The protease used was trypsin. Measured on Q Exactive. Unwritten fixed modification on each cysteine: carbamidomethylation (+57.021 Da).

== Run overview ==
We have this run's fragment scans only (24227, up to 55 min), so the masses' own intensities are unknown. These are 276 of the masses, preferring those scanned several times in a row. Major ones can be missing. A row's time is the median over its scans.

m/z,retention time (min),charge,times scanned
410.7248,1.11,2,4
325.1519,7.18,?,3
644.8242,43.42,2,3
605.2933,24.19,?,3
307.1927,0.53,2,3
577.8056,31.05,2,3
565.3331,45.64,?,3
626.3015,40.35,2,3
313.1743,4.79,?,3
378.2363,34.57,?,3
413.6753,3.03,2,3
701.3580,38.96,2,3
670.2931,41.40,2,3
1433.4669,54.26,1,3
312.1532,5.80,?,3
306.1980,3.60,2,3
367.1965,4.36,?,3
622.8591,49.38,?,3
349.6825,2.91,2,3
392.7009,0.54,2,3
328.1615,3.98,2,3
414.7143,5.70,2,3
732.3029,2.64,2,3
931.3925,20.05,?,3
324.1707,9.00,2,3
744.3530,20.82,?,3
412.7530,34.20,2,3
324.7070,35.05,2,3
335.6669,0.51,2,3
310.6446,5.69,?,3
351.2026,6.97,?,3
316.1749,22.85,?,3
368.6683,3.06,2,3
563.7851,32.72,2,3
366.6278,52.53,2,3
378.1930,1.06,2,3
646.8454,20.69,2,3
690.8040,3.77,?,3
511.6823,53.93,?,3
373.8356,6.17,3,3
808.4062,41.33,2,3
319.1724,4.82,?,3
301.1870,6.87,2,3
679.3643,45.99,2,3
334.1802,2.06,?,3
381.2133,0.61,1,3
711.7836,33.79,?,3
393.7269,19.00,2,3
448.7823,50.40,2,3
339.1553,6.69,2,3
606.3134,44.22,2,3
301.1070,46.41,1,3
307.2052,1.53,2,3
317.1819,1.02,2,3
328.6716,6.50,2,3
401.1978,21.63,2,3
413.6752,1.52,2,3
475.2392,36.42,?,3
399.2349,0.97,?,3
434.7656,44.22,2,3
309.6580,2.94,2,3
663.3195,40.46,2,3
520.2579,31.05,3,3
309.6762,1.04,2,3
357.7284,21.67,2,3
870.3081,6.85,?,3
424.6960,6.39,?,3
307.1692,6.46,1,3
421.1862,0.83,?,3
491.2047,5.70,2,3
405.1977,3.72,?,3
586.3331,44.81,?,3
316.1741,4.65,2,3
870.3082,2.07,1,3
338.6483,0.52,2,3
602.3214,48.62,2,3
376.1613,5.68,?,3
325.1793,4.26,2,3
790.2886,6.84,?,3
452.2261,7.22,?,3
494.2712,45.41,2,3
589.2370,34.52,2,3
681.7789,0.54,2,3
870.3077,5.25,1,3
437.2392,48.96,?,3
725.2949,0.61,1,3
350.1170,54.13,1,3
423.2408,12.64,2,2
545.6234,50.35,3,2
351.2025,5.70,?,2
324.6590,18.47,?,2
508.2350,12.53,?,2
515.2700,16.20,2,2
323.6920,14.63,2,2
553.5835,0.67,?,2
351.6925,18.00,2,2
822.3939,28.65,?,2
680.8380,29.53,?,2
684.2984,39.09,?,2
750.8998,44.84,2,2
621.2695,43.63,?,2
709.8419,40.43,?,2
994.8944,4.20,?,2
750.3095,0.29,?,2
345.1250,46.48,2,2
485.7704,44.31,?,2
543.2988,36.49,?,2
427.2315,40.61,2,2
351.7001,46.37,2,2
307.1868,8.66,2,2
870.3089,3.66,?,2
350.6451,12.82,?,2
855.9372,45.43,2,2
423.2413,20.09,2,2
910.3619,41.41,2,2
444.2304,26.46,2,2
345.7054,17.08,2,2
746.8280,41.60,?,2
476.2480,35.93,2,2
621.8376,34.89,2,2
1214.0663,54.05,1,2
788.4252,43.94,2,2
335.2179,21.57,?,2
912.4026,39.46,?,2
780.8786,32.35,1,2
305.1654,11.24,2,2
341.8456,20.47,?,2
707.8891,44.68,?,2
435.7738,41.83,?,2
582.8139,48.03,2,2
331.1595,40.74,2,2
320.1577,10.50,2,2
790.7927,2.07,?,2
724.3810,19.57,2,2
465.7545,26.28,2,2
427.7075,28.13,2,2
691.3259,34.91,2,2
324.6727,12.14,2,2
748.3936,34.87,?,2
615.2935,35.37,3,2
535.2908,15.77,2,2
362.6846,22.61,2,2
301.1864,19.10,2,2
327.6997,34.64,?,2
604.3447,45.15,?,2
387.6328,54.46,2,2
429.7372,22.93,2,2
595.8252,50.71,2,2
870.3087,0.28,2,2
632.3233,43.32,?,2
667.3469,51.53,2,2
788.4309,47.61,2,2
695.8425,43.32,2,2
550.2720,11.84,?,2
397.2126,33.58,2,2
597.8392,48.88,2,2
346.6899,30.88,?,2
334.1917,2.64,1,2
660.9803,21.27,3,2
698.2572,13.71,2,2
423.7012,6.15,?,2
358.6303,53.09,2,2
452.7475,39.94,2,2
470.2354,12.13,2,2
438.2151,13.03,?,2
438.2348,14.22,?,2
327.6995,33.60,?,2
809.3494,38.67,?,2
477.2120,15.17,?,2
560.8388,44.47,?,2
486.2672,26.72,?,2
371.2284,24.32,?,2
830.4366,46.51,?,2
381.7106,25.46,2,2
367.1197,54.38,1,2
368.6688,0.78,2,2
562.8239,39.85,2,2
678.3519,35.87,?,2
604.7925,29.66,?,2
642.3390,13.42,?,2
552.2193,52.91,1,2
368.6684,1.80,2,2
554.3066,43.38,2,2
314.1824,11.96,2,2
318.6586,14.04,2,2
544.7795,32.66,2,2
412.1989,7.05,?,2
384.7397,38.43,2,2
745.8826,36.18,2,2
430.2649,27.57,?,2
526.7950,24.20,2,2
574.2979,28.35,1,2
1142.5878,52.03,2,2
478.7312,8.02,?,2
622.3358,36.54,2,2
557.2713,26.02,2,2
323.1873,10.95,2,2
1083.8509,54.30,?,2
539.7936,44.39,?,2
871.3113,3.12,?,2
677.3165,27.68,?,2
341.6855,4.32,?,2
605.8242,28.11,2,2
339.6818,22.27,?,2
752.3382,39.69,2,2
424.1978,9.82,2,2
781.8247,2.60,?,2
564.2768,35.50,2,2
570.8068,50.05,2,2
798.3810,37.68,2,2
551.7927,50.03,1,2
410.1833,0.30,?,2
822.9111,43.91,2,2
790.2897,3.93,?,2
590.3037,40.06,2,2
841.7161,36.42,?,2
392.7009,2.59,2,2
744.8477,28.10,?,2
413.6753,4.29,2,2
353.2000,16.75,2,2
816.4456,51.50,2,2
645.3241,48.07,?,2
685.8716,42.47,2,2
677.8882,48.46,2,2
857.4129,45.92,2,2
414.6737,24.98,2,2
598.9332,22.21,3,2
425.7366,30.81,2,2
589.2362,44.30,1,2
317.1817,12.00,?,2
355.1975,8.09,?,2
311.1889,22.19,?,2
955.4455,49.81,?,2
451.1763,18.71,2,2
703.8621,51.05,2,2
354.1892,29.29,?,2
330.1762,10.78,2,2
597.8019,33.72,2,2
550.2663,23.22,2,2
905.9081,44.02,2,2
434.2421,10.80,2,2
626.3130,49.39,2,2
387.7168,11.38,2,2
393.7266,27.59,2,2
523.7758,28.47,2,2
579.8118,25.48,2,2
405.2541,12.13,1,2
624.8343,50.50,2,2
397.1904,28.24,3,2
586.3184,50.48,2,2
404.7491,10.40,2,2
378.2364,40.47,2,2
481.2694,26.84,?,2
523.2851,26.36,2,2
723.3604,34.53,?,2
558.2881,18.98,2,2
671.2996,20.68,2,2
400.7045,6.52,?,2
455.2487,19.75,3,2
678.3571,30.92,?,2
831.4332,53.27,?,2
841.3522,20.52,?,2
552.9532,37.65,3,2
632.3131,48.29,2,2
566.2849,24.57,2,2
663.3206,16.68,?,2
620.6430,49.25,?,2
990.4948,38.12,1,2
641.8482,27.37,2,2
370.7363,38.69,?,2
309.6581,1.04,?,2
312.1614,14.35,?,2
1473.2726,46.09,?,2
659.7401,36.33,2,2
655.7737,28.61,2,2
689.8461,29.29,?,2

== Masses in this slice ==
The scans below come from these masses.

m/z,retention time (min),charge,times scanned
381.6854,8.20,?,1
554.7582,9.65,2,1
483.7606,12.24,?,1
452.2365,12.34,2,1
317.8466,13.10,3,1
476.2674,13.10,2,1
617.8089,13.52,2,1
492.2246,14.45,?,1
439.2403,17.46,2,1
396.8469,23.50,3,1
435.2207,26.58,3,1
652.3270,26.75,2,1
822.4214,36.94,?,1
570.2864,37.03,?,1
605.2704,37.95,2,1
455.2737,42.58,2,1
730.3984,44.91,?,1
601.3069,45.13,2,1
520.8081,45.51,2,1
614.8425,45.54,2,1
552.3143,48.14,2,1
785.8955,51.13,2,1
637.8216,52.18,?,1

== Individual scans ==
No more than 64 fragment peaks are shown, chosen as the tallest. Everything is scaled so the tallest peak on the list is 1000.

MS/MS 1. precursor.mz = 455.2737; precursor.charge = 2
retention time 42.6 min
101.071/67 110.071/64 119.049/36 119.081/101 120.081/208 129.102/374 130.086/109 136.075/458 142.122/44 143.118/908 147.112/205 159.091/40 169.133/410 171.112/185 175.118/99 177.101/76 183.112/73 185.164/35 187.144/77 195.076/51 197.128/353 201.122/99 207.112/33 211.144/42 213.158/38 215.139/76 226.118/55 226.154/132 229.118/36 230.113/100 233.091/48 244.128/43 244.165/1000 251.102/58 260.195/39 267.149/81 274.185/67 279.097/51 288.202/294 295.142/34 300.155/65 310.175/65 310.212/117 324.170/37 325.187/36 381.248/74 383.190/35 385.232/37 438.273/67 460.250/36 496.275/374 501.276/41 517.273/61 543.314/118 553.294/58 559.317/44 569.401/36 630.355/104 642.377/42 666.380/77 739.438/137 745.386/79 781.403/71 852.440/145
Shortlist:
1) GIPVLADPK - confident
Annotation: 129.102 is y1-H2O, 130.086 is y1-NH3, 143.118 is a2, 147.112 is y1, 171.112 is b2, 226.154 is y2-H2O, 244.165 is y2, 300.155 is LAD internal, 310.212 is IPV internal, 381.248 is PVLA internal, 496.275 is PVLAD internal, 543.314 is y5, 642.377 is y6, 666.380 is b7, 739.438 is y7

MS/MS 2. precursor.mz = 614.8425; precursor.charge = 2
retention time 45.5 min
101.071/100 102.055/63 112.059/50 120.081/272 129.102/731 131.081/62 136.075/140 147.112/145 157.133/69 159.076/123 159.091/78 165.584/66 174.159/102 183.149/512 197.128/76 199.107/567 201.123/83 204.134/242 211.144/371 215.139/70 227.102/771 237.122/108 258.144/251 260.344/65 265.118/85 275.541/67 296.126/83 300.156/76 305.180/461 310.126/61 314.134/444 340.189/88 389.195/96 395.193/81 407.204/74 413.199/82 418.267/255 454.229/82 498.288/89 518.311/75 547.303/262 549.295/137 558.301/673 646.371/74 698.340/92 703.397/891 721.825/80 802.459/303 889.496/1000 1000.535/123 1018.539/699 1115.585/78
Shortlist:
1) LPESVGVELTGK - confident
Annotation: 102.055 is immonium E, 129.102 is y1-H2O, 131.081 is TG-CO internal, 147.112 is y1, 159.076 is TG internal, 183.149 is a2, 197.128 is LT-H2O internal, 199.107 is PE-CO internal, 204.134 is y2, 211.144 is b2, 215.139 is LT internal, 227.102 is PE internal, 296.126 is PES-H2O internal, 305.180 is y3, 314.134 is PES internal, 340.189 is b3, 413.199 is PESV internal, 418.267 is y4, 547.303 is y5, 549.295 is y11-H2O^2, 558.301 is y11^2, 646.371 is y6, 703.397 is y7, 802.459 is y8, 889.496 is y9, 1000.535 is y10-H2O, 1018.539 is y10, 1115.585 is y11

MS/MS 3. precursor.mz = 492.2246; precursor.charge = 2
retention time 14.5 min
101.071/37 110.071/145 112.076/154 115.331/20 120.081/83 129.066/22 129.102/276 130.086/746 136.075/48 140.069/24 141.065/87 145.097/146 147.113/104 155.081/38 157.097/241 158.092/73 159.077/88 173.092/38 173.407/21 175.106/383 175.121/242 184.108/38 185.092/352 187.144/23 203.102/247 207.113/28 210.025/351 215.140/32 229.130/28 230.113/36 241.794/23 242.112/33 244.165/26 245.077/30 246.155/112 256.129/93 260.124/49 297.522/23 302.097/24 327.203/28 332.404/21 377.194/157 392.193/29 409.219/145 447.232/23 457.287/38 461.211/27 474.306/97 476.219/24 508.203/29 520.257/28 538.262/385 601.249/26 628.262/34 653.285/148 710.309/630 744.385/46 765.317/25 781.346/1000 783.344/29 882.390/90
Shortlist:
1) TTAGDEYAR - confident
Annotation: 101.071 is AG-CO internal, 129.066 is AG internal, 136.075 is immonium Y, 145.097 is TA-CO internal, 155.081 is TA-H2O internal, 158.092 is y1-NH3, 173.092 is TA internal, 175.106 is a2, 175.121 is y1, 185.092 is b2-H2O, 203.102 is b2, 229.130 is y2-NH3, 230.113 is TAG internal, 245.077 is DE internal, 246.155 is y2, 256.129 is b3-H2O, 302.097 is GDE internal, 392.193 is y3-NH3, 409.219 is y3, 538.262 is y4, 653.285 is y5, 710.309 is y6, 781.346 is y7, 882.390 is y8

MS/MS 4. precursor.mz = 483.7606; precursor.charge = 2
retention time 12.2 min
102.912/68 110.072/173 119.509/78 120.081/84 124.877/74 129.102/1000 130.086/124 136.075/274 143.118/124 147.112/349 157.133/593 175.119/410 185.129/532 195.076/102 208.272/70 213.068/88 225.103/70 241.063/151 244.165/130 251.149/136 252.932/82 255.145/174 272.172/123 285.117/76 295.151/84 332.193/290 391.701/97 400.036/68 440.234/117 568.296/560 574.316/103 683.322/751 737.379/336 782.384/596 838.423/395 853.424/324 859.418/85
Shortlist:
1) LAVDQQHR - fairly confident
Annotation: 110.072 is immonium H, 157.133 is a2, 175.119 is y1, 185.129 is b2, 295.151 is y2-NH3, 391.701 is y6^2, 440.234 is y3, 568.296 is y4, 683.322 is y5, 782.384 is y6, 853.424 is y7

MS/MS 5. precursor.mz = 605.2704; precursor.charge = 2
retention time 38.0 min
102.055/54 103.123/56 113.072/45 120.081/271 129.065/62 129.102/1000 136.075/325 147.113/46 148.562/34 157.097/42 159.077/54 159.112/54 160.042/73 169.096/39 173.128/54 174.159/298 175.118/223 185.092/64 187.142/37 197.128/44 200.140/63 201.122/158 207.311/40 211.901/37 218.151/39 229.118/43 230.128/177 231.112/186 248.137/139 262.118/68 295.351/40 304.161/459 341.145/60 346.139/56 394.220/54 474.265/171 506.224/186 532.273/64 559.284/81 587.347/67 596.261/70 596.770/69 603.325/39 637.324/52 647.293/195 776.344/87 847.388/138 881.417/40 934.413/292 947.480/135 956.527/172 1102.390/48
Shortlist:
1) QFSAEDLDER - confident
Annotation: 102.055 is immonium E, 120.081 is immonium F, 175.118 is y1, 248.137 is a2, 304.161 is y2, 346.139 is b3-NH3, 532.273 is y4, 596.261 is precursor-H2O^2, 596.770 is precursor-NH3^2, 647.293 is y5, 776.344 is y6, 847.388 is y7, 934.413 is y8

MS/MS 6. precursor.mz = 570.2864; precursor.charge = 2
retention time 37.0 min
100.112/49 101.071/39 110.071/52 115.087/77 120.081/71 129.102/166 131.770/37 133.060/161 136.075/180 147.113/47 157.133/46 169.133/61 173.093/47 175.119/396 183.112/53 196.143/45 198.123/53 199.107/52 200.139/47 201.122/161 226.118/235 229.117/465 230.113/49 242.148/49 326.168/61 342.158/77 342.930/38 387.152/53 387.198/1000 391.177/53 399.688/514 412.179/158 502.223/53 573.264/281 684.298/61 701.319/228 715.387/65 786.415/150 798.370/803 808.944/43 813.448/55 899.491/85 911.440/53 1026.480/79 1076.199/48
Shortlist:
1) IDLPQADPDR - confident
Annotation: 101.071 is immonium Q, 175.119 is y1, 198.123 is PQ-CO internal, 201.122 is a2, 226.118 is PQ internal, 229.117 is b2, 326.168 is DLP internal, 342.158 is y6-H2O^2, 387.198 is y3, 391.177 is y7-NH3^2, 399.688 is y7^2, 412.179 is PQAD internal, 502.223 is y4, 573.264 is y5, 684.298 is y6-NH3, 701.319 is y6, 798.370 is y7, 1026.480 is y9

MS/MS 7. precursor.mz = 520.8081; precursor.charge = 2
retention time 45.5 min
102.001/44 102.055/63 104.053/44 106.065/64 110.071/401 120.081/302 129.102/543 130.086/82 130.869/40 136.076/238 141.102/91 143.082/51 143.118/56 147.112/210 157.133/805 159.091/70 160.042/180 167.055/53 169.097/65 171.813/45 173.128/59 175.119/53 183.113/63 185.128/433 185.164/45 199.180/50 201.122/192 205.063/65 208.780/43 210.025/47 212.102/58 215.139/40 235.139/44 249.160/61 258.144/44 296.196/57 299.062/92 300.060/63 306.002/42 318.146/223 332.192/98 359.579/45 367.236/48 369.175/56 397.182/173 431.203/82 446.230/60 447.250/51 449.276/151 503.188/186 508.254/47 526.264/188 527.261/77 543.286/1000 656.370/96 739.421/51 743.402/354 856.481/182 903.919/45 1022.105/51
Shortlist:
1) ALLSLPNNAK - confident
Annotation: 129.102 is y1-H2O, 130.086 is y1-NH3, 147.112 is y1, 157.133 is a2, 185.128 is b2, 201.122 is y2-NH3, 212.102 is PN internal, 332.192 is y3, 367.236 is b4-H2O, 397.182 is PNNA internal, 446.230 is y4, 526.264 is y5-NH3, 543.286 is y5, 656.370 is y6, 743.402 is y7, 856.481 is y8

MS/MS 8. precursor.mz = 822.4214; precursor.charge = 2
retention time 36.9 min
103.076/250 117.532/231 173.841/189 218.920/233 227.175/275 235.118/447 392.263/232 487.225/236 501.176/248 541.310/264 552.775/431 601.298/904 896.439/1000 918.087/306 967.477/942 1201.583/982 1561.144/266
Shortlist:
1) ILSEPHASLTEQYR - fairly confident
Annotation: 227.175 is b2, 235.118 is PH internal, 552.775 is y9^2, 601.298 is y10^2, 896.439 is y7, 967.477 is y8, 1201.583 is y10

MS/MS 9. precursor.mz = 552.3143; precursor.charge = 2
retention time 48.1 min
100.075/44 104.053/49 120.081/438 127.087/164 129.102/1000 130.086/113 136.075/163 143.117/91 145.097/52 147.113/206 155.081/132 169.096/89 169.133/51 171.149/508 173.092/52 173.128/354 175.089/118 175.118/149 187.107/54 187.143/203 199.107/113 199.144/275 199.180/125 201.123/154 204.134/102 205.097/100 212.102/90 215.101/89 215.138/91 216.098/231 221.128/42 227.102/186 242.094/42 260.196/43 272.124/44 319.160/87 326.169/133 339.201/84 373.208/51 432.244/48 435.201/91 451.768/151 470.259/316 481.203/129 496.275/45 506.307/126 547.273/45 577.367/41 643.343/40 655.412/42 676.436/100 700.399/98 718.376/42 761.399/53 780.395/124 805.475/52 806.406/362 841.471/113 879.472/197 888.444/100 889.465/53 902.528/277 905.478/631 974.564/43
Shortlist:
1) VVVGNEALFR - tentative
2) VVVGNEAIFR - tentative
Annotation, assuming the first: 120.081 is immonium F, 171.149 is a2, 175.118 is y1, 199.144 is b2, 506.307 is y4, 806.406 is y7, 888.444 is y8-NH3, 905.478 is y8

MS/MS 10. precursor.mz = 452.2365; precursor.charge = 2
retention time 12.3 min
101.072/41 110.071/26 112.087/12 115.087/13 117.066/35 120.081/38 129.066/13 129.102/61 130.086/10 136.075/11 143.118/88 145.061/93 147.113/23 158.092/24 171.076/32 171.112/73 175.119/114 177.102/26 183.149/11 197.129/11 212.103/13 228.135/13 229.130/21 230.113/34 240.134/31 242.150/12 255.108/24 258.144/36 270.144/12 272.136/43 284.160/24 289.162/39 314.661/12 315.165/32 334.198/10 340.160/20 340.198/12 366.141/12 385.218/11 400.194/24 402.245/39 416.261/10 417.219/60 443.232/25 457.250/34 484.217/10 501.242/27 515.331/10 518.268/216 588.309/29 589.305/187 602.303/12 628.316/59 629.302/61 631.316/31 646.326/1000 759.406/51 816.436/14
Shortlist:
1) SGLGATQNR - confident
Annotation: 101.072 is immonium Q, 112.087 is immonium R-NH3, 117.066 is a2, 129.066 is GA internal, 143.118 is GL-CO internal, 145.061 is b2, 158.092 is y1-NH3, 171.112 is GL internal, 175.119 is y1, 212.103 is TQ-H2O internal, 228.135 is GLG internal, 230.113 is TQ internal, 240.134 is b3-H2O, 242.150 is LGA internal, 258.144 is b3, 272.136 is y2-NH3, 289.162 is y2, 314.661 is y6-H2O^2, 315.165 is b4, 400.194 is y3-NH3, 417.219 is y3, 443.232 is precursor-H2O^2, 501.242 is y4-NH3, 518.268 is y4, 589.305 is y5, 628.316 is y6-H2O, 629.302 is y6-NH3, 646.326 is y6, 759.406 is y7, 816.436 is y8

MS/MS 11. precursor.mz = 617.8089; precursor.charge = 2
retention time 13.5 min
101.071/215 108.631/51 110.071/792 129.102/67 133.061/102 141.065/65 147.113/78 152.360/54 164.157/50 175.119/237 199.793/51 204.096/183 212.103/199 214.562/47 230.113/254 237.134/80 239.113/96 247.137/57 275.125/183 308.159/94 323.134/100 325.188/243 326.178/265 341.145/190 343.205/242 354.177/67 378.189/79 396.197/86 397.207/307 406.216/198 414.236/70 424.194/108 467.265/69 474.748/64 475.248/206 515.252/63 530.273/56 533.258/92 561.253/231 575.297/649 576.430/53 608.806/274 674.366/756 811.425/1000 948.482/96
Shortlist:
1) GTQHHVTMPAR - confident
Annotation: 101.071 is immonium Q, 110.071 is immonium H, 141.065 is b2-H2O, 175.119 is y1, 212.103 is TQ-H2O internal, 230.113 is TQ internal, 237.134 is HV internal, 275.125 is HH internal, 343.205 is y3, 396.197 is a4, 397.207 is y7-H2O^2, 406.216 is y7^2, 424.194 is b4, 474.748 is y8^2, 533.258 is a5, 561.253 is b5, 575.297 is y5, 608.806 is precursor-H2O^2, 674.366 is y6, 811.425 is y7, 948.482 is y8

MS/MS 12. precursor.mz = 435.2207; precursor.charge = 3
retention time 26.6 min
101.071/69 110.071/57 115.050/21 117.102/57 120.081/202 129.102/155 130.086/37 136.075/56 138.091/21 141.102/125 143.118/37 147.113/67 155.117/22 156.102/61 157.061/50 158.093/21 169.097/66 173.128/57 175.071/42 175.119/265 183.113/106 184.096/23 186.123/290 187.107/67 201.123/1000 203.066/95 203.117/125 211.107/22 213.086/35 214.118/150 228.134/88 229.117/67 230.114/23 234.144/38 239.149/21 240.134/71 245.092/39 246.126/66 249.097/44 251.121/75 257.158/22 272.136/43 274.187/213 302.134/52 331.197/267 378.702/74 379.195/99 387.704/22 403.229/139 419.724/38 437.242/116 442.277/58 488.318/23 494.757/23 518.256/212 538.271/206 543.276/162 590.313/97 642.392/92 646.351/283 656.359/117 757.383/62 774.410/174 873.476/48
Shortlist:
1) DLSDVQKDEVR - confident
Annotation: 101.071 is immonium Q, 158.093 is y1-NH3, 175.071 is SD-CO internal, 175.119 is y1, 201.123 is a2, 203.066 is SD internal, 211.107 is b2-H2O, 228.134 is VQ internal, 229.117 is b2, 251.121 is y4-NH3^2, 257.158 is y2-NH3, 274.187 is y2, 302.134 is SDV internal, 378.702 is y6-H2O^2, 379.195 is y6-NH3^2, 387.704 is y6^2, 403.229 is y3, 437.242 is y7^2, 494.757 is y8^2, 518.256 is y4, 538.271 is y9^2, 646.351 is y5, 757.383 is y6-NH3, 774.410 is y6, 873.476 is y7

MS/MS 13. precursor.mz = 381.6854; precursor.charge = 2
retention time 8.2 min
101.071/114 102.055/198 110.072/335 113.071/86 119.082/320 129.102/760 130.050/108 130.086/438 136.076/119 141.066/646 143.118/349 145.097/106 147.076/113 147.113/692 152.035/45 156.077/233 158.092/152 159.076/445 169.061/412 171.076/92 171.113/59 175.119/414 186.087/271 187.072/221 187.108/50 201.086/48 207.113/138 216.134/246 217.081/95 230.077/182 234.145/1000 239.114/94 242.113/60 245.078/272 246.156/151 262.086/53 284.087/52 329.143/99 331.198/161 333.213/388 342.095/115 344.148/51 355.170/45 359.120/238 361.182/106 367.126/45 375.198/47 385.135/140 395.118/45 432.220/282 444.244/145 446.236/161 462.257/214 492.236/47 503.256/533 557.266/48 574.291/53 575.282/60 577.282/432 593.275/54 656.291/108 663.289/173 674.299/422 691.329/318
Shortlist:
1) ANDEVSK - confident
Annotation: 102.055 is immonium E, 129.102 is y1-H2O, 130.086 is y1-NH3, 147.113 is y1, 158.092 is a2, 169.061 is b2-NH3, 186.087 is b2, 216.134 is y2-H2O, 234.145 is y2, 284.087 is b3-NH3, 333.213 is y3, 344.148 is DEV internal, 359.120 is NDE internal, 444.244 is y4-H2O, 462.257 is y4, 577.282 is y5, 674.299 is y6-NH3, 691.329 is y6

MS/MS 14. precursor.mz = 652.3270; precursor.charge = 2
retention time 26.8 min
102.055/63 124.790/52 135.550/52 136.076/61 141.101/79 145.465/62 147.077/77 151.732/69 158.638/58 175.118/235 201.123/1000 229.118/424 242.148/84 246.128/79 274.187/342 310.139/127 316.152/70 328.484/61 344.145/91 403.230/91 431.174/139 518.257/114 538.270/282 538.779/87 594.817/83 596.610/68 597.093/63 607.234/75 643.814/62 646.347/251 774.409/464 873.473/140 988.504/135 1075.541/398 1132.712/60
Same neutral mass as scan 12, in a different charge state and at about the same time. Recurring here: scan 12's y1, y2, y3, y4, y5, y6, y7 and y9^2.
Shortlist:
1) DLSDVQKDEVR - confident
Annotation: 102.055 is immonium E, 175.118 is y1, 201.123 is a2, 229.118 is b2, 274.187 is y2, 316.152 is b3, 344.145 is DEV internal, 403.230 is y3, 431.174 is b4, 518.257 is y4, 538.270 is y9^2, 594.817 is y10^2, 643.814 is precursor-NH3^2, 646.347 is y5, 774.409 is y6, 873.473 is y7, 988.504 is y8, 1075.541 is y9

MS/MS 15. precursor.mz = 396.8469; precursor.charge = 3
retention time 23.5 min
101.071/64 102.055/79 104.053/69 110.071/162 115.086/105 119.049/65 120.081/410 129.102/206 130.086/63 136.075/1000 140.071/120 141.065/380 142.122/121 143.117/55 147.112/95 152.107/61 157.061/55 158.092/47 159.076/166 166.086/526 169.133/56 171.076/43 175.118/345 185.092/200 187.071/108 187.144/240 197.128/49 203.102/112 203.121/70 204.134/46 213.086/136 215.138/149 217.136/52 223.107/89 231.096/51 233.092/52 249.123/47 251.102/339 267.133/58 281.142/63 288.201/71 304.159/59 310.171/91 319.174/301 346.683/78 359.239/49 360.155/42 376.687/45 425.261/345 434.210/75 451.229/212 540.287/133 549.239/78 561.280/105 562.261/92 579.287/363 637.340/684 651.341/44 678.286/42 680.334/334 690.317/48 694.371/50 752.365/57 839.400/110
Shortlist:
1) ADYSDPDHLR - confident
Annotation: 110.071 is immonium H, 136.075 is immonium Y, 158.092 is y1-NH3, 159.076 is a2, 175.118 is y1, 187.071 is b2, 288.201 is y2, 310.171 is y5-H2O^2, 319.174 is y5^2, 376.687 is y6^2, 425.261 is y3, 540.287 is y4, 637.340 is y5, 752.365 is y6, 839.400 is y7

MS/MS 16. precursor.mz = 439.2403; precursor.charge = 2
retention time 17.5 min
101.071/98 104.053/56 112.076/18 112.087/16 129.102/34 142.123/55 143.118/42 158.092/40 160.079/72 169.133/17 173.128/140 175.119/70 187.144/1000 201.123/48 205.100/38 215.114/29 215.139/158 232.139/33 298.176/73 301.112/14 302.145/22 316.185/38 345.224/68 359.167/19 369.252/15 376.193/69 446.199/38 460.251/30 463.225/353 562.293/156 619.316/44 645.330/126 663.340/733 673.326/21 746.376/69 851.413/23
Shortlist: none found

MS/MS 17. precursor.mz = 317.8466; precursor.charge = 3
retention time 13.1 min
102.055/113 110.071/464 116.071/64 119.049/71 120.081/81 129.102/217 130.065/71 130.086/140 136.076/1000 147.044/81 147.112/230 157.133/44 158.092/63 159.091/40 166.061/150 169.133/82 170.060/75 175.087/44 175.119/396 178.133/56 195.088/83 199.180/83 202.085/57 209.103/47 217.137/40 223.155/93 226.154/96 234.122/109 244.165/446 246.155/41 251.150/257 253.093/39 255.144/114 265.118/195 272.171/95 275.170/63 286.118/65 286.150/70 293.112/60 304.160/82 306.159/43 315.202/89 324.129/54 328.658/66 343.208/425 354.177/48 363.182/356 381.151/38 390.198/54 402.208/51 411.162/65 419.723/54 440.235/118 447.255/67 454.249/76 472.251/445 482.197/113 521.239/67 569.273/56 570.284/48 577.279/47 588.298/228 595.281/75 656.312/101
Shortlist:
1) LLHGSEAPK - confident
Annotation: 102.055 is immonium E, 110.071 is immonium H, 129.102 is y1-H2O, 130.086 is y1-NH3, 147.112 is y1, 199.180 is a2, 226.154 is y2-H2O, 244.165 is y2, 315.202 is y3, 354.177 is y7-H2O^2, 363.182 is y7^2, 411.162 is HGSE internal, 419.723 is y8^2, 570.284 is y6-H2O, 588.298 is y6

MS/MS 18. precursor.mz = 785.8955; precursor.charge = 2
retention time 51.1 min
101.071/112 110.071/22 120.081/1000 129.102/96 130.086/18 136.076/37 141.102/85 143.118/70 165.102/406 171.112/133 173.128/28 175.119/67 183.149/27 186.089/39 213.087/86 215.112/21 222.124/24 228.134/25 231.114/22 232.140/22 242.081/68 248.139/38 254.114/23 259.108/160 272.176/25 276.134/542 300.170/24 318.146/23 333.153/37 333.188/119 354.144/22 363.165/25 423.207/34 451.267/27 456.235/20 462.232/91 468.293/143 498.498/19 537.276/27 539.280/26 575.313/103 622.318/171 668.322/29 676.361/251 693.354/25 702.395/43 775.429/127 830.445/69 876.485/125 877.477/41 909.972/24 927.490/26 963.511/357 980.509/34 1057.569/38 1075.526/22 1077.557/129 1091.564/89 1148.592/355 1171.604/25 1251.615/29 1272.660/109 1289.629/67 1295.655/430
Shortlist:
1) FQFGQSTVTLETGR - confident
Annotation: 101.071 is immonium Q, 120.081 is immonium F, 175.119 is y1, 186.089 is GQ internal, 215.112 is y2-NH3, 232.140 is y2, 248.139 is a2, 259.108 is b2-NH3, 276.134 is b2, 333.153 is QFG internal, 333.188 is y3, 423.207 is b3, 462.232 is y4, 537.276 is y10-H2O^2, 575.313 is y5, 676.361 is y6, 775.429 is y7, 876.485 is y8, 963.511 is y9, 1091.564 is y10, 1148.592 is y11, 1295.655 is y12

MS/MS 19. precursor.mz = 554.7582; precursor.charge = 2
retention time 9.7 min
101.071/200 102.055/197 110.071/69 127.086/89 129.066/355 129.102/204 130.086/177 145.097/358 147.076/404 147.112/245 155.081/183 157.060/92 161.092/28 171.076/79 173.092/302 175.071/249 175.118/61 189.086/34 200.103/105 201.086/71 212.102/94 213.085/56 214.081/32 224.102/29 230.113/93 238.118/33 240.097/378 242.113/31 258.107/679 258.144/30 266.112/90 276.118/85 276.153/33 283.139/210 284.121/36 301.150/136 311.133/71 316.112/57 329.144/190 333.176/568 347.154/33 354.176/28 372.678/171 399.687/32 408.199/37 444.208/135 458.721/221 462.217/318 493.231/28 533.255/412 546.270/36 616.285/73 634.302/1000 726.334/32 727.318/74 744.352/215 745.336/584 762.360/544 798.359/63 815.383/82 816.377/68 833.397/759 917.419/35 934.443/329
Shortlist:
1) SSTAQTAEGEK - confident
Annotation: 101.071 is immonium Q, 102.055 is immonium E, 129.102 is y1-H2O, 130.086 is y1-NH3, 145.097 is TA-CO internal, 147.076 is a2, 147.112 is y1, 155.081 is TA-H2O internal, 157.060 is b2-H2O, 161.092 is ST-CO internal, 171.076 is ST-H2O internal, 173.092 is TA internal, 175.071 is b2, 189.086 is ST internal, 200.103 is AQ internal, 201.086 is AE internal, 212.102 is QT-H2O internal, 230.113 is QT internal, 258.107 is b3-H2O, 258.144 is y2-H2O, 276.118 is b3, 276.153 is y2, 283.139 is TAQ-H2O internal, 301.150 is TAQ internal, 316.112 is EGE internal, 329.144 is b4-H2O, 333.176 is y3, 347.154 is b4, 372.678 is y7-H2O^2, 408.199 is y8-H2O^2, 444.208 is y4-H2O, 458.721 is y9-H2O^2, 462.217 is y4, 533.255 is y5, 616.285 is y6-H2O, 634.302 is y6, 744.352 is y7-H2O, 745.336 is y7-NH3, 762.360 is y7, 815.383 is y8-H2O, 816.377 is y8-NH3, 833.397 is y8, 917.419 is y9-NH3, 934.443 is y9

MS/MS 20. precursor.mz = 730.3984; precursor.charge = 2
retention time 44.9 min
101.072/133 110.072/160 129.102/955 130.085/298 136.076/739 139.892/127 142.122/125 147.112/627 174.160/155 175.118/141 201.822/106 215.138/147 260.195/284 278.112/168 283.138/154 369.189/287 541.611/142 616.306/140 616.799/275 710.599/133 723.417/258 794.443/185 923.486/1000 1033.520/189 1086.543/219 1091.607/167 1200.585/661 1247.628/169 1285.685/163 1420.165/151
Shortlist:
1) RPDILQAEYNLK - confident
Annotation: 101.072 is immonium Q, 129.102 is y1-H2O, 130.085 is y1-NH3, 136.076 is immonium Y, 147.112 is y1, 260.195 is y2, 278.112 is YN internal, 369.189 is b3, 723.417 is b6, 794.443 is b7, 923.486 is b8, 1086.543 is b9, 1091.607 is y9, 1200.585 is b10, 1285.685 is y11-H2O

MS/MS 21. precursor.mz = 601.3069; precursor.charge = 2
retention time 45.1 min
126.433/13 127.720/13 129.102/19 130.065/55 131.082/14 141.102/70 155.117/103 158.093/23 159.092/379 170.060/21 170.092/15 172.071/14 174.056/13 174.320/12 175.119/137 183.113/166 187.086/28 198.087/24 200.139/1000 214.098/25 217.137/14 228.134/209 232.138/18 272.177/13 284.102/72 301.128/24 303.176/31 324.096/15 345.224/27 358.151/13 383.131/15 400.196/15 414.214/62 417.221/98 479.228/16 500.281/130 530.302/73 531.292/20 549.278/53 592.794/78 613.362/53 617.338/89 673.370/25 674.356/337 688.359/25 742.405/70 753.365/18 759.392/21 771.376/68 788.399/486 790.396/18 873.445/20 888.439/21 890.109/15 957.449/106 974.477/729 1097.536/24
Shortlist:
1) NIWNGSINAGR - confident
Annotation: 158.093 is y1-NH3, 159.092 is immonium W, 172.071 is NG internal, 175.119 is y1, 200.139 is a2, 228.134 is b2, 232.138 is y2, 301.128 is WN internal, 303.176 is y3, 358.151 is WNG internal, 400.196 is y4-NH3, 414.214 is b3, 417.221 is y4, 479.228 is y9-NH3^2, 530.302 is y5, 592.794 is precursor-NH3^2, 617.338 is y6, 674.356 is y7, 771.376 is y8-NH3, 788.399 is y8, 957.449 is y9-NH3, 974.477 is y9

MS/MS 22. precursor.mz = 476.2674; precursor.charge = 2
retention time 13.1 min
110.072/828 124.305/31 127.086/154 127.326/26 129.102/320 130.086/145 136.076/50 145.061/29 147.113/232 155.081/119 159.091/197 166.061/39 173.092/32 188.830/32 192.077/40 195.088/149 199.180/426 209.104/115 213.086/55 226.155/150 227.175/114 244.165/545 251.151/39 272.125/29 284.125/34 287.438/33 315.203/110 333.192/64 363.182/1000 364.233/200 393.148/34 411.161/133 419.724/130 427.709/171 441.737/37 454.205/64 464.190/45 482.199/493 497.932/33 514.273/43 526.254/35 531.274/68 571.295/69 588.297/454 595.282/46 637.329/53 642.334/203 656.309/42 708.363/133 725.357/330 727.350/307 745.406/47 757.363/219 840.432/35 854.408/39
The same neutral mass as scan 17, at another charge and at about the same time. Shared peaks include scan 17's y1, y2, y3, y6, y7^2 and y8^2.
Shortlist:
1) LLHGSEAPK - confident
Annotation: 110.072 is immonium H, 129.102 is y1-H2O, 130.086 is y1-NH3, 145.061 is GS internal, 147.113 is y1, 195.088 is HG internal, 199.180 is a2, 226.155 is y2-H2O, 227.175 is b2, 244.165 is y2, 251.151 is LH internal, 315.203 is y3, 363.182 is y7^2, 364.233 is b3, 411.161 is HGSE internal, 419.724 is y8^2, 531.274 is y5, 588.297 is y6, 637.329 is b6, 708.363 is b7, 725.357 is y7

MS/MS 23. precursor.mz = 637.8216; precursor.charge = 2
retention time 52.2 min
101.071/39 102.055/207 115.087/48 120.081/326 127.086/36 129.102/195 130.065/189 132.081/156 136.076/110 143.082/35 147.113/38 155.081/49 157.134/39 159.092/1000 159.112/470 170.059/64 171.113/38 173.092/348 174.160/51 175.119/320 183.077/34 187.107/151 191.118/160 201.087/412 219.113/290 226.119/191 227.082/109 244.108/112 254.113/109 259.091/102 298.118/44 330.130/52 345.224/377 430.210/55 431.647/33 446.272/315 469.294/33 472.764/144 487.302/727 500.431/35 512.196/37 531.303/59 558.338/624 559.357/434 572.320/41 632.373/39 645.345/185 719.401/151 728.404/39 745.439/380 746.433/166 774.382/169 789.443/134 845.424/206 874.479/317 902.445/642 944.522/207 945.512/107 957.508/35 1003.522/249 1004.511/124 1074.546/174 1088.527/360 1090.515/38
Shortlist:
1) EAAEEWLTGLR - confident
Annotation: 102.055 is a1, 159.092 is immonium W, 173.092 is a2, 175.119 is y1, 183.077 is b2-H2O, 201.087 is b2, 254.113 is b3-H2O, 330.130 is AEE internal, 345.224 is y3, 446.272 is y4, 512.196 is b5-H2O, 559.357 is y5, 728.404 is y6-NH3, 745.439 is y6, 874.479 is y7, 1003.522 is y8

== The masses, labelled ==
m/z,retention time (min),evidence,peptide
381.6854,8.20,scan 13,ANDEVSK
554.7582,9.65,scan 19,SSTAQTAEGEK
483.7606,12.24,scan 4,LAVDQQHR
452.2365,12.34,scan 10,SGLGATQNR
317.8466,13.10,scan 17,LLHGSEAPK
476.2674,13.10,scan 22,LLHGSEAPK
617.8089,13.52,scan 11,GTQHHVTMPAR
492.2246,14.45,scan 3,TTAGDEYAR
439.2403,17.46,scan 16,not assigned
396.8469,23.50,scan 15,ADYSDPDHLR
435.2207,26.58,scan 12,DLSDVQKDEVR
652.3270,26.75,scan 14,DLSDVQKDEVR
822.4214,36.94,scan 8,ILSEPHASLTEQYR
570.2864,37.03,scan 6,IDLPQADPDR
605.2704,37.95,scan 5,QFSAEDLDER
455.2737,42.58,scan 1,GIPVLADPK
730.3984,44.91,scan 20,RPDILQAEYNLK
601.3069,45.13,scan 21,NIWNGSINAGR
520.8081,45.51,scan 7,ALLSLPNNAK
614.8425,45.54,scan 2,LPESVGVELTGK
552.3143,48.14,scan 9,VVVGNEALFR (I or L uncertain)
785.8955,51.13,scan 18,FQFGQSTVTLETGR
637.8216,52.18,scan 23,EAAEEWLTGLR